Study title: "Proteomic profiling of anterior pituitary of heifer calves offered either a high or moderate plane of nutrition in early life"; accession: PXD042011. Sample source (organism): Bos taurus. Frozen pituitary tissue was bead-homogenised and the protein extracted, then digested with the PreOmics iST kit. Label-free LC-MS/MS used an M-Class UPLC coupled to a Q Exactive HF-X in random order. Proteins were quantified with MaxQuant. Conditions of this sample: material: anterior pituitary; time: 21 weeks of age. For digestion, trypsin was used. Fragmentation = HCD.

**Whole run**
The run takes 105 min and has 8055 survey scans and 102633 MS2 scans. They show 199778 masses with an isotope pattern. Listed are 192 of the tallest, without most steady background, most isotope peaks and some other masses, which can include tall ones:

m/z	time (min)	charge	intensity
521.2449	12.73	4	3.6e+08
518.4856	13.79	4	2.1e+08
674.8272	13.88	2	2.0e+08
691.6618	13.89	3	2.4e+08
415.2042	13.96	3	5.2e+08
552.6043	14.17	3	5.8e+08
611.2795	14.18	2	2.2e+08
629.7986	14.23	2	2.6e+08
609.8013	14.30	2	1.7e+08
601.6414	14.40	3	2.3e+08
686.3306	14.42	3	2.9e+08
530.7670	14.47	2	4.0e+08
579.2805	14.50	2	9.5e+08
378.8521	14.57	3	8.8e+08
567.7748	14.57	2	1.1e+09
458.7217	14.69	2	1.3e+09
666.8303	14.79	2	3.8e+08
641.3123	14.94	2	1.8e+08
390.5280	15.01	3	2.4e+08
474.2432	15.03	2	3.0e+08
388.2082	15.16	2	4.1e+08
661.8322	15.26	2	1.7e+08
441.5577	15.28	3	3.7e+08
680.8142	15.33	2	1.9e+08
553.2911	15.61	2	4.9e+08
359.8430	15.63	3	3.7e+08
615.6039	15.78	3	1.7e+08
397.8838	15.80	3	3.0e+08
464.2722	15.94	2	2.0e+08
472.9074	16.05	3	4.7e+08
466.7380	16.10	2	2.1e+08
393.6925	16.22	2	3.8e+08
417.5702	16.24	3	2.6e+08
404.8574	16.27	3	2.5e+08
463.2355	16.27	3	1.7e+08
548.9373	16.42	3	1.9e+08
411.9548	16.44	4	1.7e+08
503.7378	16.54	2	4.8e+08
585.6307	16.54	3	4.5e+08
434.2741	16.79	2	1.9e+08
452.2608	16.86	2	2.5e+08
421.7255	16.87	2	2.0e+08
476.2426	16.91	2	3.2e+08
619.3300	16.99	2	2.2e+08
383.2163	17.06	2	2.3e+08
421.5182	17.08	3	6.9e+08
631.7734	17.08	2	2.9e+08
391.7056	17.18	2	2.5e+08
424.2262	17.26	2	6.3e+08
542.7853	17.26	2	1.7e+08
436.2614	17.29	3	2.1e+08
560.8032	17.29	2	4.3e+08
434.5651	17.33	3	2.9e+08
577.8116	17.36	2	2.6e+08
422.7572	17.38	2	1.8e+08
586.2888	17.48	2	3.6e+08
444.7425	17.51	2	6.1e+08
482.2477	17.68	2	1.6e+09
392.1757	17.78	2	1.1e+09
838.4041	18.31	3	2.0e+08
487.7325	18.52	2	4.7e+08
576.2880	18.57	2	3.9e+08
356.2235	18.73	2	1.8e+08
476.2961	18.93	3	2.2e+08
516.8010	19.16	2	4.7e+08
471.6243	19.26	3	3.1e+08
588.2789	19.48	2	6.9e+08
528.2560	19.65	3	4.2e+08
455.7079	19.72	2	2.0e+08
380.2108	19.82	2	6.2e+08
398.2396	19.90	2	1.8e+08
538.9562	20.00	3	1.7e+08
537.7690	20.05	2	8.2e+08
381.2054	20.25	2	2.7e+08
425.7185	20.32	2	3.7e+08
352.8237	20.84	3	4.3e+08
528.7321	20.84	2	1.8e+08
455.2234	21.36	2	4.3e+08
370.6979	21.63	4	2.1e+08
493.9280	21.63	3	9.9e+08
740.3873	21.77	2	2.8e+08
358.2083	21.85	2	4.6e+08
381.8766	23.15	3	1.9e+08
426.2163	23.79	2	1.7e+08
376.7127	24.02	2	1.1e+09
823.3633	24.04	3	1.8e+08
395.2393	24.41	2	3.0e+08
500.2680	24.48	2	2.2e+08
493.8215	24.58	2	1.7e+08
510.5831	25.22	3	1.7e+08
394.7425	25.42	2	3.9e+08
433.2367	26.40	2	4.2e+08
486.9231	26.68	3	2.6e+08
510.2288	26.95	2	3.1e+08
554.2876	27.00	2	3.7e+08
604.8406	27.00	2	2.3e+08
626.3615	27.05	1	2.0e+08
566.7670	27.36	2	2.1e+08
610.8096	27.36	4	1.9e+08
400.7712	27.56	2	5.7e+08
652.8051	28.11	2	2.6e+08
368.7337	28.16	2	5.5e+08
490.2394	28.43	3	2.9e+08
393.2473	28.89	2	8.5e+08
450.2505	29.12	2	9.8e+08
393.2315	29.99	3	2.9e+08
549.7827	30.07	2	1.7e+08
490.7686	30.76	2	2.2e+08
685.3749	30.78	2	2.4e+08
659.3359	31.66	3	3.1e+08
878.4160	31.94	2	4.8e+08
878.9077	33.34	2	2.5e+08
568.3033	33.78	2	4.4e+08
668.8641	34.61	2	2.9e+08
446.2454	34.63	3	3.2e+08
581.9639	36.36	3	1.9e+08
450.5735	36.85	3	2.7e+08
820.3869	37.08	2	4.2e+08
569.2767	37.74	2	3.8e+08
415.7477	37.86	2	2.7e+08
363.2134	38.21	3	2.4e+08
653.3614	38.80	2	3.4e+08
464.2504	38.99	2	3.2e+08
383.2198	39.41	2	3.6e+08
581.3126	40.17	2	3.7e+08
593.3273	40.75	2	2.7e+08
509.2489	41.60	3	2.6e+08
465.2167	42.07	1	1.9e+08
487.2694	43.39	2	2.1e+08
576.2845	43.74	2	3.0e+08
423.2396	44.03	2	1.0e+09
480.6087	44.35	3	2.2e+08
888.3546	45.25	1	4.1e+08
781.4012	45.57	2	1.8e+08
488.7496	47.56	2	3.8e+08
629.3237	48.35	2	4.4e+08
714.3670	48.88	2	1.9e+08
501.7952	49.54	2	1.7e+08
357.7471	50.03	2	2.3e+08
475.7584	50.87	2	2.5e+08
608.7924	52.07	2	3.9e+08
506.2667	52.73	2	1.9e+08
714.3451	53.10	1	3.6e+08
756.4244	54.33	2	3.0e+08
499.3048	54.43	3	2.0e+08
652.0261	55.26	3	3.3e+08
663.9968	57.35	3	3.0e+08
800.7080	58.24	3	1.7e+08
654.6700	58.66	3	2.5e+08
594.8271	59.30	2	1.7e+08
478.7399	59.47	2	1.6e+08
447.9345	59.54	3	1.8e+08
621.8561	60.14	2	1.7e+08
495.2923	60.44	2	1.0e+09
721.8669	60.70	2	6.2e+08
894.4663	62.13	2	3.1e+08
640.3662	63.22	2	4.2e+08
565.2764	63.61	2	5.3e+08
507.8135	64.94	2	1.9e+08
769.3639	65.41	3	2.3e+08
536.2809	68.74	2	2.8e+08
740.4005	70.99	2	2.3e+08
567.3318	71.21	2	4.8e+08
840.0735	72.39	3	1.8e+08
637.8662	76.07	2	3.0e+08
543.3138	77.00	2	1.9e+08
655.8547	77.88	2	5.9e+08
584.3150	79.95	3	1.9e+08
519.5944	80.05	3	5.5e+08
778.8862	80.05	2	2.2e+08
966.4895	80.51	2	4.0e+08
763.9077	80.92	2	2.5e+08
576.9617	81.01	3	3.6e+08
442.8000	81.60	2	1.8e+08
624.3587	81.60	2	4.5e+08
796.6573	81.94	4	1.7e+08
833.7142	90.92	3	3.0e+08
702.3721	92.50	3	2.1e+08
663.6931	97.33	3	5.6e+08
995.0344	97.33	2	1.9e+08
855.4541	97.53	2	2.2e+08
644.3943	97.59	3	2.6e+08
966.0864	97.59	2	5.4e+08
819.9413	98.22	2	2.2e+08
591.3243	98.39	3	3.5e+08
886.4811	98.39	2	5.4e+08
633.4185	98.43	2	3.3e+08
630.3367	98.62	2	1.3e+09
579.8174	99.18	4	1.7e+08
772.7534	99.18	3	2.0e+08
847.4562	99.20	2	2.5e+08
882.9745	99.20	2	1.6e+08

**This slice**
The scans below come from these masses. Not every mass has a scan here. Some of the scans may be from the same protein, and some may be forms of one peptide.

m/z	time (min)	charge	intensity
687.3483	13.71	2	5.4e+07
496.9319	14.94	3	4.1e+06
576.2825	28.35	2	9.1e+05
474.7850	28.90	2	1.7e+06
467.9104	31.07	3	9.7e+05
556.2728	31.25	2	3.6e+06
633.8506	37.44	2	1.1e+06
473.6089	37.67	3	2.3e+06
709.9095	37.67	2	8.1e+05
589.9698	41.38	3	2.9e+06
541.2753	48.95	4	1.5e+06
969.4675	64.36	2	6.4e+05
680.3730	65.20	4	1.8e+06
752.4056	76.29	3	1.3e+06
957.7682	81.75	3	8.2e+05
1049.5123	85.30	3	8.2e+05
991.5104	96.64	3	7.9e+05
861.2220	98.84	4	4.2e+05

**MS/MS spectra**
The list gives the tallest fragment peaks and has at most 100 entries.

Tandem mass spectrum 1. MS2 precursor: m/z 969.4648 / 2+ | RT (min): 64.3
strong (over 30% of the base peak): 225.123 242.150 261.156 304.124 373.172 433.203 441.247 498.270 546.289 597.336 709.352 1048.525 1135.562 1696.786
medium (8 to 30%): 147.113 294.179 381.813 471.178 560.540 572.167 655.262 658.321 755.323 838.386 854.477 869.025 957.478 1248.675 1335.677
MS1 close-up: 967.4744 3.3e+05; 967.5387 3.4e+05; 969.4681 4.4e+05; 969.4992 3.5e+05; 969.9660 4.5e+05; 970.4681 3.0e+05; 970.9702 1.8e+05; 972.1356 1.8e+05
Possible identities:
#1 IQSNC(cam)SLSPIEYLGDNK, probability 0.99
Peak labels: 1048.525 -> y9, 1135.562 -> y10, 242.150 -> b2, 433.203 -> y4, 225.123 -> b2-NH3, 1696.786 -> y15, 261.156 -> y2, 709.352 -> y6, 546.289 -> y5, 147.113 -> y1, 838.386 -> y7, 1335.677 -> y12

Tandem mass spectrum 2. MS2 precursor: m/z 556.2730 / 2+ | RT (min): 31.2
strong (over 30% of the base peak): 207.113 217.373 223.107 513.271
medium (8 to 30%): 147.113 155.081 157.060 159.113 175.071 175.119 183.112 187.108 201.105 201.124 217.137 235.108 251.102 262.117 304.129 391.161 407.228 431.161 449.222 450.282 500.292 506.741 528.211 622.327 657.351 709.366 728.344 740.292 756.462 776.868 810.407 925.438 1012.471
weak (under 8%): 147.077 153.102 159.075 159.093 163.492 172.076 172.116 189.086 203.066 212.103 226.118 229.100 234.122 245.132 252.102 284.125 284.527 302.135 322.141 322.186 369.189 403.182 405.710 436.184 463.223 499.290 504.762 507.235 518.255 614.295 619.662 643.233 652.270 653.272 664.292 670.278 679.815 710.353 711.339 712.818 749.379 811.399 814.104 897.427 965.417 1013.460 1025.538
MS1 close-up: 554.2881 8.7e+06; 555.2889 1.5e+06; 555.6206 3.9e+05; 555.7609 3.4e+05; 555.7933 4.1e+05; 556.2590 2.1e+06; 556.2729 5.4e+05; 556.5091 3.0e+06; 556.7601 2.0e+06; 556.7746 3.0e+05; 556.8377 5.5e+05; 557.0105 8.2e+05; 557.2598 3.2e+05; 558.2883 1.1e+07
Possible identities:
#1 VSDTSGDFRK, probability 0.99
Peak labels: 709.366 -> y6, 450.282 -> y3, 925.438 -> y8, 1012.471 -> y9, 147.113 -> y1, 159.113 -> a2, 187.108 -> b2, 622.327 -> y5, 810.407 -> y7, 506.741 -> y9(2+), 463.223 -> y8(2+), 403.182 -> b4, 405.710 -> y7(2+), 284.125 -> b3-H2O, 302.135 -> b3

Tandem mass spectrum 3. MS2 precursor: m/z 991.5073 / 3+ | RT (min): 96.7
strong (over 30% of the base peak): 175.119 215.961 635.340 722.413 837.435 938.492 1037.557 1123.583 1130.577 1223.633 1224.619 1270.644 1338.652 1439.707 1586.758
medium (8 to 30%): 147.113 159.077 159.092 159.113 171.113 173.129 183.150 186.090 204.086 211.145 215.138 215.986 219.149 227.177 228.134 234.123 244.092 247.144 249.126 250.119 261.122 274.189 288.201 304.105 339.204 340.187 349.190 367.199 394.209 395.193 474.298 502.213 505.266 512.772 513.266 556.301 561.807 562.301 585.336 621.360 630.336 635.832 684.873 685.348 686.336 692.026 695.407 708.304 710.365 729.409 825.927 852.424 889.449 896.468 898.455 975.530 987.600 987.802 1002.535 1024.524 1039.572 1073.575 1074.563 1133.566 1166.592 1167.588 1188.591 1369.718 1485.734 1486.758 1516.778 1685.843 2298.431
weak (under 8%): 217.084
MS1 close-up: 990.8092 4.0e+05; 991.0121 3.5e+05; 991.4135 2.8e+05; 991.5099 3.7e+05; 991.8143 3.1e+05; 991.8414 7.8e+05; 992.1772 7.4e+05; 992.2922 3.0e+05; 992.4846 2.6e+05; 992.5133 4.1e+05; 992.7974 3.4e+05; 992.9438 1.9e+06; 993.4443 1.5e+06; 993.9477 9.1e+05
Possible identities:
#1 QPSVPGHPLQVFVFTDGEVTDTFTVVR, probability 0.99
Peak labels: 938.492 -> y8, 1223.633 -> y11, 1338.652 -> y12, 1586.758 -> y14, 1037.557 -> y9, 722.413 -> y6, 635.340 -> b12-H2O(2+), 1439.707 -> y13, 1123.583 -> b11-NH3, 837.435 -> y7, 175.119 -> y1, 1270.644 -> b12-NH3, 1024.524 -> b10-NH3, 1369.718 -> b13-NH3, 686.336 -> b7-NH3, 561.807 -> b11-H2O(2+), 621.360 -> y5, 685.348 -> b7-H2O, 684.873 -> b13-H2O(2+), 635.832 -> b12-NH3(2+), 1685.843 -> y15, 562.301 -> b11-NH3(2+), 394.209 -> b4-H2O, 630.336 -> int(PGHPLQ), 1486.758 -> prec(2+), 395.193 -> b4-NH3, 1516.778 -> b14-NH3, 512.772 -> b10-NH3(2+), 1167.588 -> b22-H2O(2+), 274.189 -> y2, 219.149 -> int(VF-CO), 247.144 -> int(VF), 183.150 -> int(PL-CO), 1166.592 -> y10, 896.468 -> b9-NH3, 585.336 -> int(PLQVF), 339.204 -> int(PLQ), 474.298 -> y4, 211.145 -> int(PL), 228.134 -> int(QV)

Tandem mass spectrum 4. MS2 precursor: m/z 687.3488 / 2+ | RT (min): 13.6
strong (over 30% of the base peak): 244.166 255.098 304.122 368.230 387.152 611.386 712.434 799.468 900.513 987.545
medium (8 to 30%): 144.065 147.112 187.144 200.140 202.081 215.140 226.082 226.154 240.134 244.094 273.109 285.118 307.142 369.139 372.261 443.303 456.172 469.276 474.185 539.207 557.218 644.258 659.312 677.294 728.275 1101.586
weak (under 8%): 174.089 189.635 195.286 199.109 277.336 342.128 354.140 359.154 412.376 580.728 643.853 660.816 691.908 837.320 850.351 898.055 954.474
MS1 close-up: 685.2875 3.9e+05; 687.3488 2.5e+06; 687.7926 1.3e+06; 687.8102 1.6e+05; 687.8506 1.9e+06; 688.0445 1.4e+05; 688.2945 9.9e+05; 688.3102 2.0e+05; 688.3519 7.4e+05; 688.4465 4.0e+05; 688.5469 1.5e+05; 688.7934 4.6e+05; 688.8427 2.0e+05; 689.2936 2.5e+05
Possible identities:
#1 (ac)-TENSTSTPAAKPK, probability 0.99
Peak labels: 244.166 -> y2, 611.386 -> y6, 368.230 -> int(PAAK), 799.468 -> y8, 900.513 -> y9, 255.098 -> b2-H2O, 987.545 -> y10, 712.434 -> y7, 387.152 -> b3, 244.094 -> int(EN), 456.172 -> b4-H2O, 557.218 -> b5-H2O, 474.185 -> b4, 226.082 -> int(EN-H2O), 240.134 -> int(PAA), 372.261 -> y3, 1101.586 -> y11, 226.154 -> y2-H2O, 144.065 -> b1, 273.109 -> b2, 147.112 -> y1, 369.139 -> b3-H2O, 200.140 -> int(AK), 202.081 -> int(NS), 644.258 -> b6-H2O, 443.303 -> y4, 359.154 -> a3, 199.109 -> int(TP), 174.089 -> int(NS-CO)

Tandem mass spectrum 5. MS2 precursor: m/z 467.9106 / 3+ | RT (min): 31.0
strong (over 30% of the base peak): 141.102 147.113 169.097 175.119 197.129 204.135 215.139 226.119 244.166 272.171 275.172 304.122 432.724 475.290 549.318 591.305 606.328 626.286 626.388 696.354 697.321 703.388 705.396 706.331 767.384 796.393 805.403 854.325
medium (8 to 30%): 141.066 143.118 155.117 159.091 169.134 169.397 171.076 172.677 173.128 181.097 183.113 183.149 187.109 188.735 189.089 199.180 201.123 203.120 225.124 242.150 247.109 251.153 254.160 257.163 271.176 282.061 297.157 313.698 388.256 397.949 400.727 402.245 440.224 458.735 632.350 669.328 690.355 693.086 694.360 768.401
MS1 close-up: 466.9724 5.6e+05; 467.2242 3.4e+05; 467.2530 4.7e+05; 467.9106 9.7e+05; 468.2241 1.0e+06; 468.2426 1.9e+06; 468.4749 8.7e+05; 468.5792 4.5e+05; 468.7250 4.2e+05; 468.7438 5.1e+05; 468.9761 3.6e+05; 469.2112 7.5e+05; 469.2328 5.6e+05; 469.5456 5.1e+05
Possible identities:
#1 RPGEEGAVMSLAGK, probability 0.99
Peak labels: 606.328 -> y6, 697.321 -> b7, 475.290 -> y5, 204.135 -> y2, 147.113 -> y1, 275.172 -> y3, 796.393 -> b8, 626.286 -> b6, 705.396 -> y7, 669.328 -> a7, 768.401 -> a8, 187.109 -> y2-NH3, 388.256 -> y4, 440.224 -> b4, 254.160 -> b2, 242.150 -> int(LAG), 257.163 -> y3-H2O

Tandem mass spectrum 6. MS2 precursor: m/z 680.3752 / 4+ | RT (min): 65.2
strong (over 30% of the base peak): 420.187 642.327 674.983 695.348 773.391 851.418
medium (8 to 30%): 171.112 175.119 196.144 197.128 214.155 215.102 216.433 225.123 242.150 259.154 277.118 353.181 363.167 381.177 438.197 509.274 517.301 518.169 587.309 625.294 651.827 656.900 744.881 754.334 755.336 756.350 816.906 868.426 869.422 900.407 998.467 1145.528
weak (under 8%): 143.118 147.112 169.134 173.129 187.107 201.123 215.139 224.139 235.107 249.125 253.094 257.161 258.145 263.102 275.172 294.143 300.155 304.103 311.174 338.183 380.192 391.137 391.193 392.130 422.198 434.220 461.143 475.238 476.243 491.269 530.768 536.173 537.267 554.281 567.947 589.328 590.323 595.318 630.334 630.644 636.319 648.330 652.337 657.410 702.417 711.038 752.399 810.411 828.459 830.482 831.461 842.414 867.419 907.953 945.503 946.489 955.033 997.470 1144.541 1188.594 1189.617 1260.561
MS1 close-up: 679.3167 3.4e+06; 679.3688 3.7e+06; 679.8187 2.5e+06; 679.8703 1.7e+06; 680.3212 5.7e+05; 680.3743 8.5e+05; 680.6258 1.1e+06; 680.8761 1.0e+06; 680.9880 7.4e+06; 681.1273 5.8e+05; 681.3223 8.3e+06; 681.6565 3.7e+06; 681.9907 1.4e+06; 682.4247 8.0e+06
Possible identities:
#1 KTNVETHGPVVEDNRLVELISLQK, probability 0.90
Peak labels: 695.348 -> b13-NH3(2+), 656.900 -> y11(2+), 867.419 -> b8, 147.112 -> y1, 946.489 -> b9-H2O, 828.459 -> y14(2+), 258.145 -> y2-NH3, 830.482 -> y7, 810.411 -> b7, 955.033 -> y17(2+), 630.334 -> b17(3+), 275.172 -> y2, 434.220 -> b8(2+), 257.161 -> y2-H2O, 711.038 -> b19(3+)

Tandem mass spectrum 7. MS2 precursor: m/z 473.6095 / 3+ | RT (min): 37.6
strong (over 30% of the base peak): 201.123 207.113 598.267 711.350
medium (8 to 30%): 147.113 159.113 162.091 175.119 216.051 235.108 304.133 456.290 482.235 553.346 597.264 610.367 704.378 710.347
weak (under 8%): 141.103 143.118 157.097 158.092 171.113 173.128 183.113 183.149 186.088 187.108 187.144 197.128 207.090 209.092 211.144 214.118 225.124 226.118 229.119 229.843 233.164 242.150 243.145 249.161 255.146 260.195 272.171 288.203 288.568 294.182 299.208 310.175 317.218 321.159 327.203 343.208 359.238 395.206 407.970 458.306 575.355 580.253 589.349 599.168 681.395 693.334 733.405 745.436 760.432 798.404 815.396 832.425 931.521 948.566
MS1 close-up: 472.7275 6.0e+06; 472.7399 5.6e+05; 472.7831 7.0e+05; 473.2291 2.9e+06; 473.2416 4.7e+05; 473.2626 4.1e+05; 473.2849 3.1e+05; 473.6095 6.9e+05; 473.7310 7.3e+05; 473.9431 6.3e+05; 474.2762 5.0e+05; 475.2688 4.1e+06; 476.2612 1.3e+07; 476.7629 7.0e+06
Possible identities:
#1 DLNKPIQGPLAPR, probability 0.99
Peak labels: 201.123 -> a2, 610.367 -> y6, 175.119 -> y1, 553.346 -> y5, 456.290 -> y4, 229.119 -> b2, 948.566 -> y9, 272.171 -> y2, 343.208 -> y3, 255.146 -> y2-NH3, 681.395 -> b6, 158.092 -> y1-NH3
Another precursor seems to contribute: SFLDSGYR [z=2] - 235.108 -> b2, 395.206 -> y3, 482.235 -> y4, 597.264 -> y5, 710.347 -> y6

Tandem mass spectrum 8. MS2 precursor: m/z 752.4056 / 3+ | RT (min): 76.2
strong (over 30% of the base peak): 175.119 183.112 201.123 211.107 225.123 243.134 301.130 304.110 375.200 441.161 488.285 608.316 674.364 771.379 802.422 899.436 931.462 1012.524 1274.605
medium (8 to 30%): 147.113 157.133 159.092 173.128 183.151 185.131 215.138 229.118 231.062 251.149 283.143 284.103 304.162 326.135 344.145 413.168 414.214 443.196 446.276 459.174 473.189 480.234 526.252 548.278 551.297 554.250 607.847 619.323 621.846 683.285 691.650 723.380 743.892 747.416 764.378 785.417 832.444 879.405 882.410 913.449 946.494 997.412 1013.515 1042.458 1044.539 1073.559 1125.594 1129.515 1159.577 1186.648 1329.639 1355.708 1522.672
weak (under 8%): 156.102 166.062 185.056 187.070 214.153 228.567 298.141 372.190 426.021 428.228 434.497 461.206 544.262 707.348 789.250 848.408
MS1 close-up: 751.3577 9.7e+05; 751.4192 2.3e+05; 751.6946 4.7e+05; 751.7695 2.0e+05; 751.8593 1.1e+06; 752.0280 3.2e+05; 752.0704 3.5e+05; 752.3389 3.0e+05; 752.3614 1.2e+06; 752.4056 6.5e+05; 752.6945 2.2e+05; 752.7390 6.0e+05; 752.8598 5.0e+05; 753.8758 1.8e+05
Possible identities: unassigned
Some peaks fit a peptide that may have been co-isolated: EVDDLEQWIAER [z=2] - 175.119 -> y1, 229.118 -> b2, 304.162 -> y2, 344.145 -> b3, 375.200 -> y3, 459.174 -> b4, 488.285 -> y4, 674.364 -> y5, 802.422 -> y6, 931.462 -> y7, 1159.577 -> y9, 1274.605 -> y10

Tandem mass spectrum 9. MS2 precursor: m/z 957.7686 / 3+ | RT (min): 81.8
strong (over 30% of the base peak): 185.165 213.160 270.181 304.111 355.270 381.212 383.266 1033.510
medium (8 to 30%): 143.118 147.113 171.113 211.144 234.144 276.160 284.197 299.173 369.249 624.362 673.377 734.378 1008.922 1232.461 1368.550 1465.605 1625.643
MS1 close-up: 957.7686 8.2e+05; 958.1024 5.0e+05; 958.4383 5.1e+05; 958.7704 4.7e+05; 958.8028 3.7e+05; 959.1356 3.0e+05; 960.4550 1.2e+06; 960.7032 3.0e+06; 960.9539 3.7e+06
Possible identities:
#1 VIGLVENMSGFVC(cam)PHC(cam)SEC(cam)TNVFSK, probability 0.90
Peak labels: 270.181 -> b3, 185.165 -> a2, 213.160 -> b2, 355.270 -> a4, 383.266 -> b4, 381.212 -> y3, 1465.605 -> y12, 234.144 -> y2, 284.197 -> int(IGL), 1625.643 -> y13, 147.113 -> y1, 171.113 -> int(IG), 143.118 -> int(IG-CO), 1368.550 -> y11

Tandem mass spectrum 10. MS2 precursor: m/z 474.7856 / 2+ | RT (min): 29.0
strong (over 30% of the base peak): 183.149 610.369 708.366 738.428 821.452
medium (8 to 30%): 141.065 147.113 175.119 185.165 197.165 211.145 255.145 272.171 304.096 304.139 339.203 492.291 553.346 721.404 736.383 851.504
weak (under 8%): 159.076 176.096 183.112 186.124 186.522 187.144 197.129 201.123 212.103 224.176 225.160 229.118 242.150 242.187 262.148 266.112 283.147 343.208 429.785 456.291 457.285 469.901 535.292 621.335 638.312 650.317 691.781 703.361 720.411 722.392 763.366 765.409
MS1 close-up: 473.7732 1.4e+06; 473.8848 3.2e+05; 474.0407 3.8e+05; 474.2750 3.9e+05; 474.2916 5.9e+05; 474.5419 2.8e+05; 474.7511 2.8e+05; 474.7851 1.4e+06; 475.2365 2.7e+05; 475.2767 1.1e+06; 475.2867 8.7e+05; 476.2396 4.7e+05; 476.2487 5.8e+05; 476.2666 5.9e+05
Relative to scan 7, the neutral mass is about 470.25 Da lighter. Shared peaks include that scan's y1, y2, y3, y4, y5 and y6. Moved by the same mass: that scan's b6 to 211.145 (b2 here).
Possible identities:
#1 PIQGPLAPR, probability 0.99
Peak labels: 183.149 -> a2, 738.428 -> y7, 610.369 -> y6, 211.145 -> b2, 175.119 -> y1, 553.346 -> y5, 339.203 -> b3, 851.504 -> y8, 272.171 -> y2, 721.404 -> y7-NH3, 255.145 -> y2-NH3, 343.208 -> y3, 242.150 -> int(IQ), 456.291 -> y4

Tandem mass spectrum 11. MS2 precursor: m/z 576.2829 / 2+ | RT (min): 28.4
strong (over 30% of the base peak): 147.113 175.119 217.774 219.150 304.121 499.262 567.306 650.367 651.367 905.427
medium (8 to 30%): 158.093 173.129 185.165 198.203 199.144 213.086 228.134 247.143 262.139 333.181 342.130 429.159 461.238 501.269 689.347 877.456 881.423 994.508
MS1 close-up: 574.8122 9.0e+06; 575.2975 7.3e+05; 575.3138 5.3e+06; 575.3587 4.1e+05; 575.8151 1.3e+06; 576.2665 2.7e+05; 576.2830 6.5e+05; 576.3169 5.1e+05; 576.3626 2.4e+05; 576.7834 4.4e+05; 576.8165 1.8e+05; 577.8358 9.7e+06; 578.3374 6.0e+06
Possible identities:
#1 FVTDIDEQGK, probability 0.90
Peak labels: 219.150 -> a2, 905.427 -> y8, 147.113 -> y1, 689.347 -> y6, 247.143 -> b2, 461.238 -> y4

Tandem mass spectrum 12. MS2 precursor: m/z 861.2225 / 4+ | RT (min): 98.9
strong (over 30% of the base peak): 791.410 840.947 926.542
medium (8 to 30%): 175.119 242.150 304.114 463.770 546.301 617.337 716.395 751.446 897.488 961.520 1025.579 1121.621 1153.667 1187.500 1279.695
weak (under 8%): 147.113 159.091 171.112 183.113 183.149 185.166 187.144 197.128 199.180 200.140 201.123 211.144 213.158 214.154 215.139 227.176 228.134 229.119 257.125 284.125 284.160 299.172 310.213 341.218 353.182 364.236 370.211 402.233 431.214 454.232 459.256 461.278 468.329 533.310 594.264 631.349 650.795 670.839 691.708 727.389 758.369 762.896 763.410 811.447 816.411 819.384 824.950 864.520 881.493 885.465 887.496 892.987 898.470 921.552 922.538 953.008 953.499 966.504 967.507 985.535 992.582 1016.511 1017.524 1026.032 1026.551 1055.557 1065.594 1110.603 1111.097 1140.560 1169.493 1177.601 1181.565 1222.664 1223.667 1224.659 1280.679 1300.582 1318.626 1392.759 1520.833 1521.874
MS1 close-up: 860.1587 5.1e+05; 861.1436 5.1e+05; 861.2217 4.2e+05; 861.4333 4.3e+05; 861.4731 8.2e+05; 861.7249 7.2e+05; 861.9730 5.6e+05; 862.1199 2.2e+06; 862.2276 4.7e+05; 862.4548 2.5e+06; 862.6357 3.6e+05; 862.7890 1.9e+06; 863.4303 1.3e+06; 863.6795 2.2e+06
Possible identities:
#1 IVRVPADLGAETGLQQLVGALC(cam)DLPRPEGLQR, probability 0.99
Peak labels: 840.947 -> y15(2+), 791.410 -> y14(2+), 961.520 -> y17(2+), 897.488 -> y16(2+), 242.150 -> int(LGA), 751.446 -> b7, 1279.695 -> b13, 175.119 -> y1, 1121.621 -> b11, 1111.097 -> y20(2+) 13C, 299.172 -> int(GLQ), 1392.759 -> b14, 1280.679 -> y24-H2O(2+), 992.582 -> b10, 921.552 -> b9, 1223.667 -> b12 13C, 762.896 -> y13(2+), 864.520 -> b8, 228.134 -> int(VGA), 454.232 -> int(PADLG), 727.389 -> y12(2+), 533.310 -> y9(2+), 824.950 -> b16(2+), 631.349 -> b13-H2O(2+), 468.329 -> b4, 953.008 -> y17-NH3(2+), 1520.833 -> b15, 1222.664 -> b12, 881.493 -> b17(2+), 461.278 -> b9(2+), 284.125 -> int(PAD), 185.166 -> a2, 670.839 -> y11(2+), 1110.603 -> y20(2+), 341.218 -> int(QLV), 213.158 -> b2
Another precursor seems to contribute: TSIEDQDELSSLLQVPLVAGTVNR [z=3] - 431.214 -> b4, 546.301 -> y5, 617.337 -> y6, 926.542 -> y9, 1153.667 -> y11

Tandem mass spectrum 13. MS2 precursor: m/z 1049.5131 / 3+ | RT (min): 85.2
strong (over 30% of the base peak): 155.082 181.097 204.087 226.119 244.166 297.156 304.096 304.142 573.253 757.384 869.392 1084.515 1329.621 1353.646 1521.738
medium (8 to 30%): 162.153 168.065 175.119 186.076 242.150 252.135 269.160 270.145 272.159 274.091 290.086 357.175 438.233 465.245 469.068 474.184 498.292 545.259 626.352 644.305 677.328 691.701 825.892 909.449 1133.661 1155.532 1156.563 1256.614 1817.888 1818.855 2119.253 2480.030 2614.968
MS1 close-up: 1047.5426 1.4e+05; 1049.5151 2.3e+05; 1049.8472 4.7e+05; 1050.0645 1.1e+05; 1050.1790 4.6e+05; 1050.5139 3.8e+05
Possible identities:
#1 IQDVGLMPMGGMVPGAAPAPTAPEAAEEDVPK, probability 0.90
Peak labels: 1521.738 -> y15, 1084.515 -> y10, 297.156 -> int(PGAA), 226.119 -> int(PGA), 1353.646 -> y13, 244.166 -> y2, 573.253 -> int(PMGGMV), 757.384 -> b7, 1329.621 -> b13, 252.135 -> int(APT-H2O), 474.184 -> int(PMGGM), 677.328 -> y13(2+), 270.145 -> int(APT), 909.449 -> y19(2+), 1256.614 -> y12, 357.175 -> b3, 626.352 -> b6, 1155.532 -> y11, 465.245 -> int(PGAAPA), 438.233 -> b4-H2O, 1817.888 -> y19, 242.150 -> b2

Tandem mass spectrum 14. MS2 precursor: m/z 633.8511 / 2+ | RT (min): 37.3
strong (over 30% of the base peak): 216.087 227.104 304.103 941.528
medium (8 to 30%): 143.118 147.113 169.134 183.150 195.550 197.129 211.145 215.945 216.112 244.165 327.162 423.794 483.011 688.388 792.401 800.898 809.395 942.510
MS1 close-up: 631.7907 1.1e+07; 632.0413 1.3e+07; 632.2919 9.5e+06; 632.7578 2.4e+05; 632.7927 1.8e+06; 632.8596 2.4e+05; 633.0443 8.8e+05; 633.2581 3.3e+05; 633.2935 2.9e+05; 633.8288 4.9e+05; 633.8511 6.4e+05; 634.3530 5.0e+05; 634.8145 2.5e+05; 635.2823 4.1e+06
Possible identities:
#1 VPEPGVPTETIK, probability 0.85
Peak labels: 941.528 -> y9, 197.129 -> b2, 169.134 -> a2, 688.388 -> y6, 147.113 -> y1

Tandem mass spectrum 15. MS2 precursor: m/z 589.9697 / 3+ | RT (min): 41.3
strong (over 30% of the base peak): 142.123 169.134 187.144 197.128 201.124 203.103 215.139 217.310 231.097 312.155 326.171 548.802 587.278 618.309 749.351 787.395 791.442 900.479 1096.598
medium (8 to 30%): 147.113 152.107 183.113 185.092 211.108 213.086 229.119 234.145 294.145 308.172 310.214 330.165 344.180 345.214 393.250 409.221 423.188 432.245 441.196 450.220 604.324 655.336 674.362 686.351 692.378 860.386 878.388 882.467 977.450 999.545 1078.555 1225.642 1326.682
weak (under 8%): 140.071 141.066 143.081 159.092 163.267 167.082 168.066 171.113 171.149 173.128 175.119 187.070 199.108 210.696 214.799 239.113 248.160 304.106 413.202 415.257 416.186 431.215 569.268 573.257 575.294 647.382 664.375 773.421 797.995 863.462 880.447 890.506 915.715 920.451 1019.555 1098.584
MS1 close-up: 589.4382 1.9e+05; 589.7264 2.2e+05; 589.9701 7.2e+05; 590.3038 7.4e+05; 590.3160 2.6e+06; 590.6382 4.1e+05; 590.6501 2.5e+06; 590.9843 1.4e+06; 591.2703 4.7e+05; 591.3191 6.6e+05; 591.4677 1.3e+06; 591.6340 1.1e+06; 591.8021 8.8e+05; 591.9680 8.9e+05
Possible identities:
#1 AVHTPSVVVEMGESPTK, probability 0.99
Peak labels: 618.309 -> y6, 791.442 -> b8, 749.351 -> y7, 878.388 -> y8, 345.214 -> y3, 409.221 -> b4, 432.245 -> y4, 692.378 -> b7, 147.113 -> y1, 674.362 -> b7-H2O, 308.172 -> b3, 977.450 -> y9, 860.386 -> y8-H2O, 890.506 -> b9, 664.375 -> a7, 1019.555 -> b10, 773.421 -> b8-H2O, 171.113 -> b2, 248.160 -> y2, 575.294 -> b6-H2O
Another precursor seems to contribute: LTEVTEPVLTVHSESK [z=3] - 215.139 -> b2, 234.145 -> y2, 344.180 -> b3, 450.220 -> y4, 587.278 -> y5, 686.351 -> y6, 787.395 -> y7, 900.479 -> y8, 999.545 -> y9, 1096.598 -> y10, 1225.642 -> y11, 1326.682 -> y12

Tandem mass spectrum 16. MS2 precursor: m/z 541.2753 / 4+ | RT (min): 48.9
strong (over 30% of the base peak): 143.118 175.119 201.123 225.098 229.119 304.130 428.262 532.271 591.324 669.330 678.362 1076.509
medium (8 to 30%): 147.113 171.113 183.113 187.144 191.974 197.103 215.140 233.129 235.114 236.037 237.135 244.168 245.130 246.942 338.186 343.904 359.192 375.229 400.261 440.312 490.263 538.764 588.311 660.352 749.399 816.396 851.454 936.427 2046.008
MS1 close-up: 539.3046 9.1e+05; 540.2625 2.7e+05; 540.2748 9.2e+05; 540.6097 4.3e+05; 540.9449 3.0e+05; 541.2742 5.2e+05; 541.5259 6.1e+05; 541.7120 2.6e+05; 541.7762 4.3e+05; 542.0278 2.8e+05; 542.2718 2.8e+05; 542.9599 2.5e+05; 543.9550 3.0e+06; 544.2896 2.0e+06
Possible identities:
#1 RISAYSALSHPYFHDLER, probability 0.99
Peak labels: 428.262 -> b4, 1076.509 -> y8, 175.119 -> y1, 591.324 -> b5, 669.330 -> y5, 532.271 -> y4, 678.362 -> b6, 749.399 -> b7, 816.396 -> y6, 538.764 -> y8(2+), 359.192 -> int(SALS), 660.352 -> b6-H2O

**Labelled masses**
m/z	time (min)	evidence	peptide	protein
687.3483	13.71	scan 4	(ac)-TENSTSTPAAKPK	H1-0
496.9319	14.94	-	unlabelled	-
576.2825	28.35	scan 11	FVTDIDEQGK	CDK6
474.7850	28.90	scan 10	PIQGPLAPR	VWA5A
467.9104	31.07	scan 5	RPGEEGAVMSLAGK	TOMM40
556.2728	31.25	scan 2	VSDTSGDFRK	ANXA2
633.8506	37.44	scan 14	VPEPGVPTETIK	CDK6
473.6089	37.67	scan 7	DLNKPIQGPLAPR	VWA5A
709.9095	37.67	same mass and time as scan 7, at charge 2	DLNKPIQGPLAPR	VWA5A
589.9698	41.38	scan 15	AVHTPSVVVEMGESPTK	VWA5A
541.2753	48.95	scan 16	RISAYSALSHPYFHDLER	CDK6
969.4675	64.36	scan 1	IQSNC(cam)SLSPIEYLGDNK	VWA5A
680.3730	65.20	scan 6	KTNVETHGPVVEDNRLVELISLQK	VWA5A
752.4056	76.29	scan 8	unlabelled	-
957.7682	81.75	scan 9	VIGLVENMSGFVC(cam)PHC(cam)SEC(cam)TNVFSK	NUBP2
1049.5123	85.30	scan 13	IQDVGLMPMGGMVPGAAPAPTAPEAAEEDVPK	MRPL12
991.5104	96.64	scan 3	QPSVPGHPLQVFVFTDGEVTDTFTVVR	VWA5A
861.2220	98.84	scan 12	IVRVPADLGAETGLQQLVGALC(cam)DLPRPEGLQR	SPR

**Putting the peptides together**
- Scans 1, 3, 6, 7, 10 and 15: 6 peptides of von Willebrand factor A domain-containing protein 5A (VWA5A, F1N0E6). These scans cover residues 195-211, 236-252, 379-405, 594-606 and 665-688 of its 785 residues.
- Scans 11, 14 and 16: 3 peptides of Cyclin-dependent kinase 4 (CDK6, E1BC36). These scans cover residues 112-123, 265-274 and 288-305 of its 326 residues.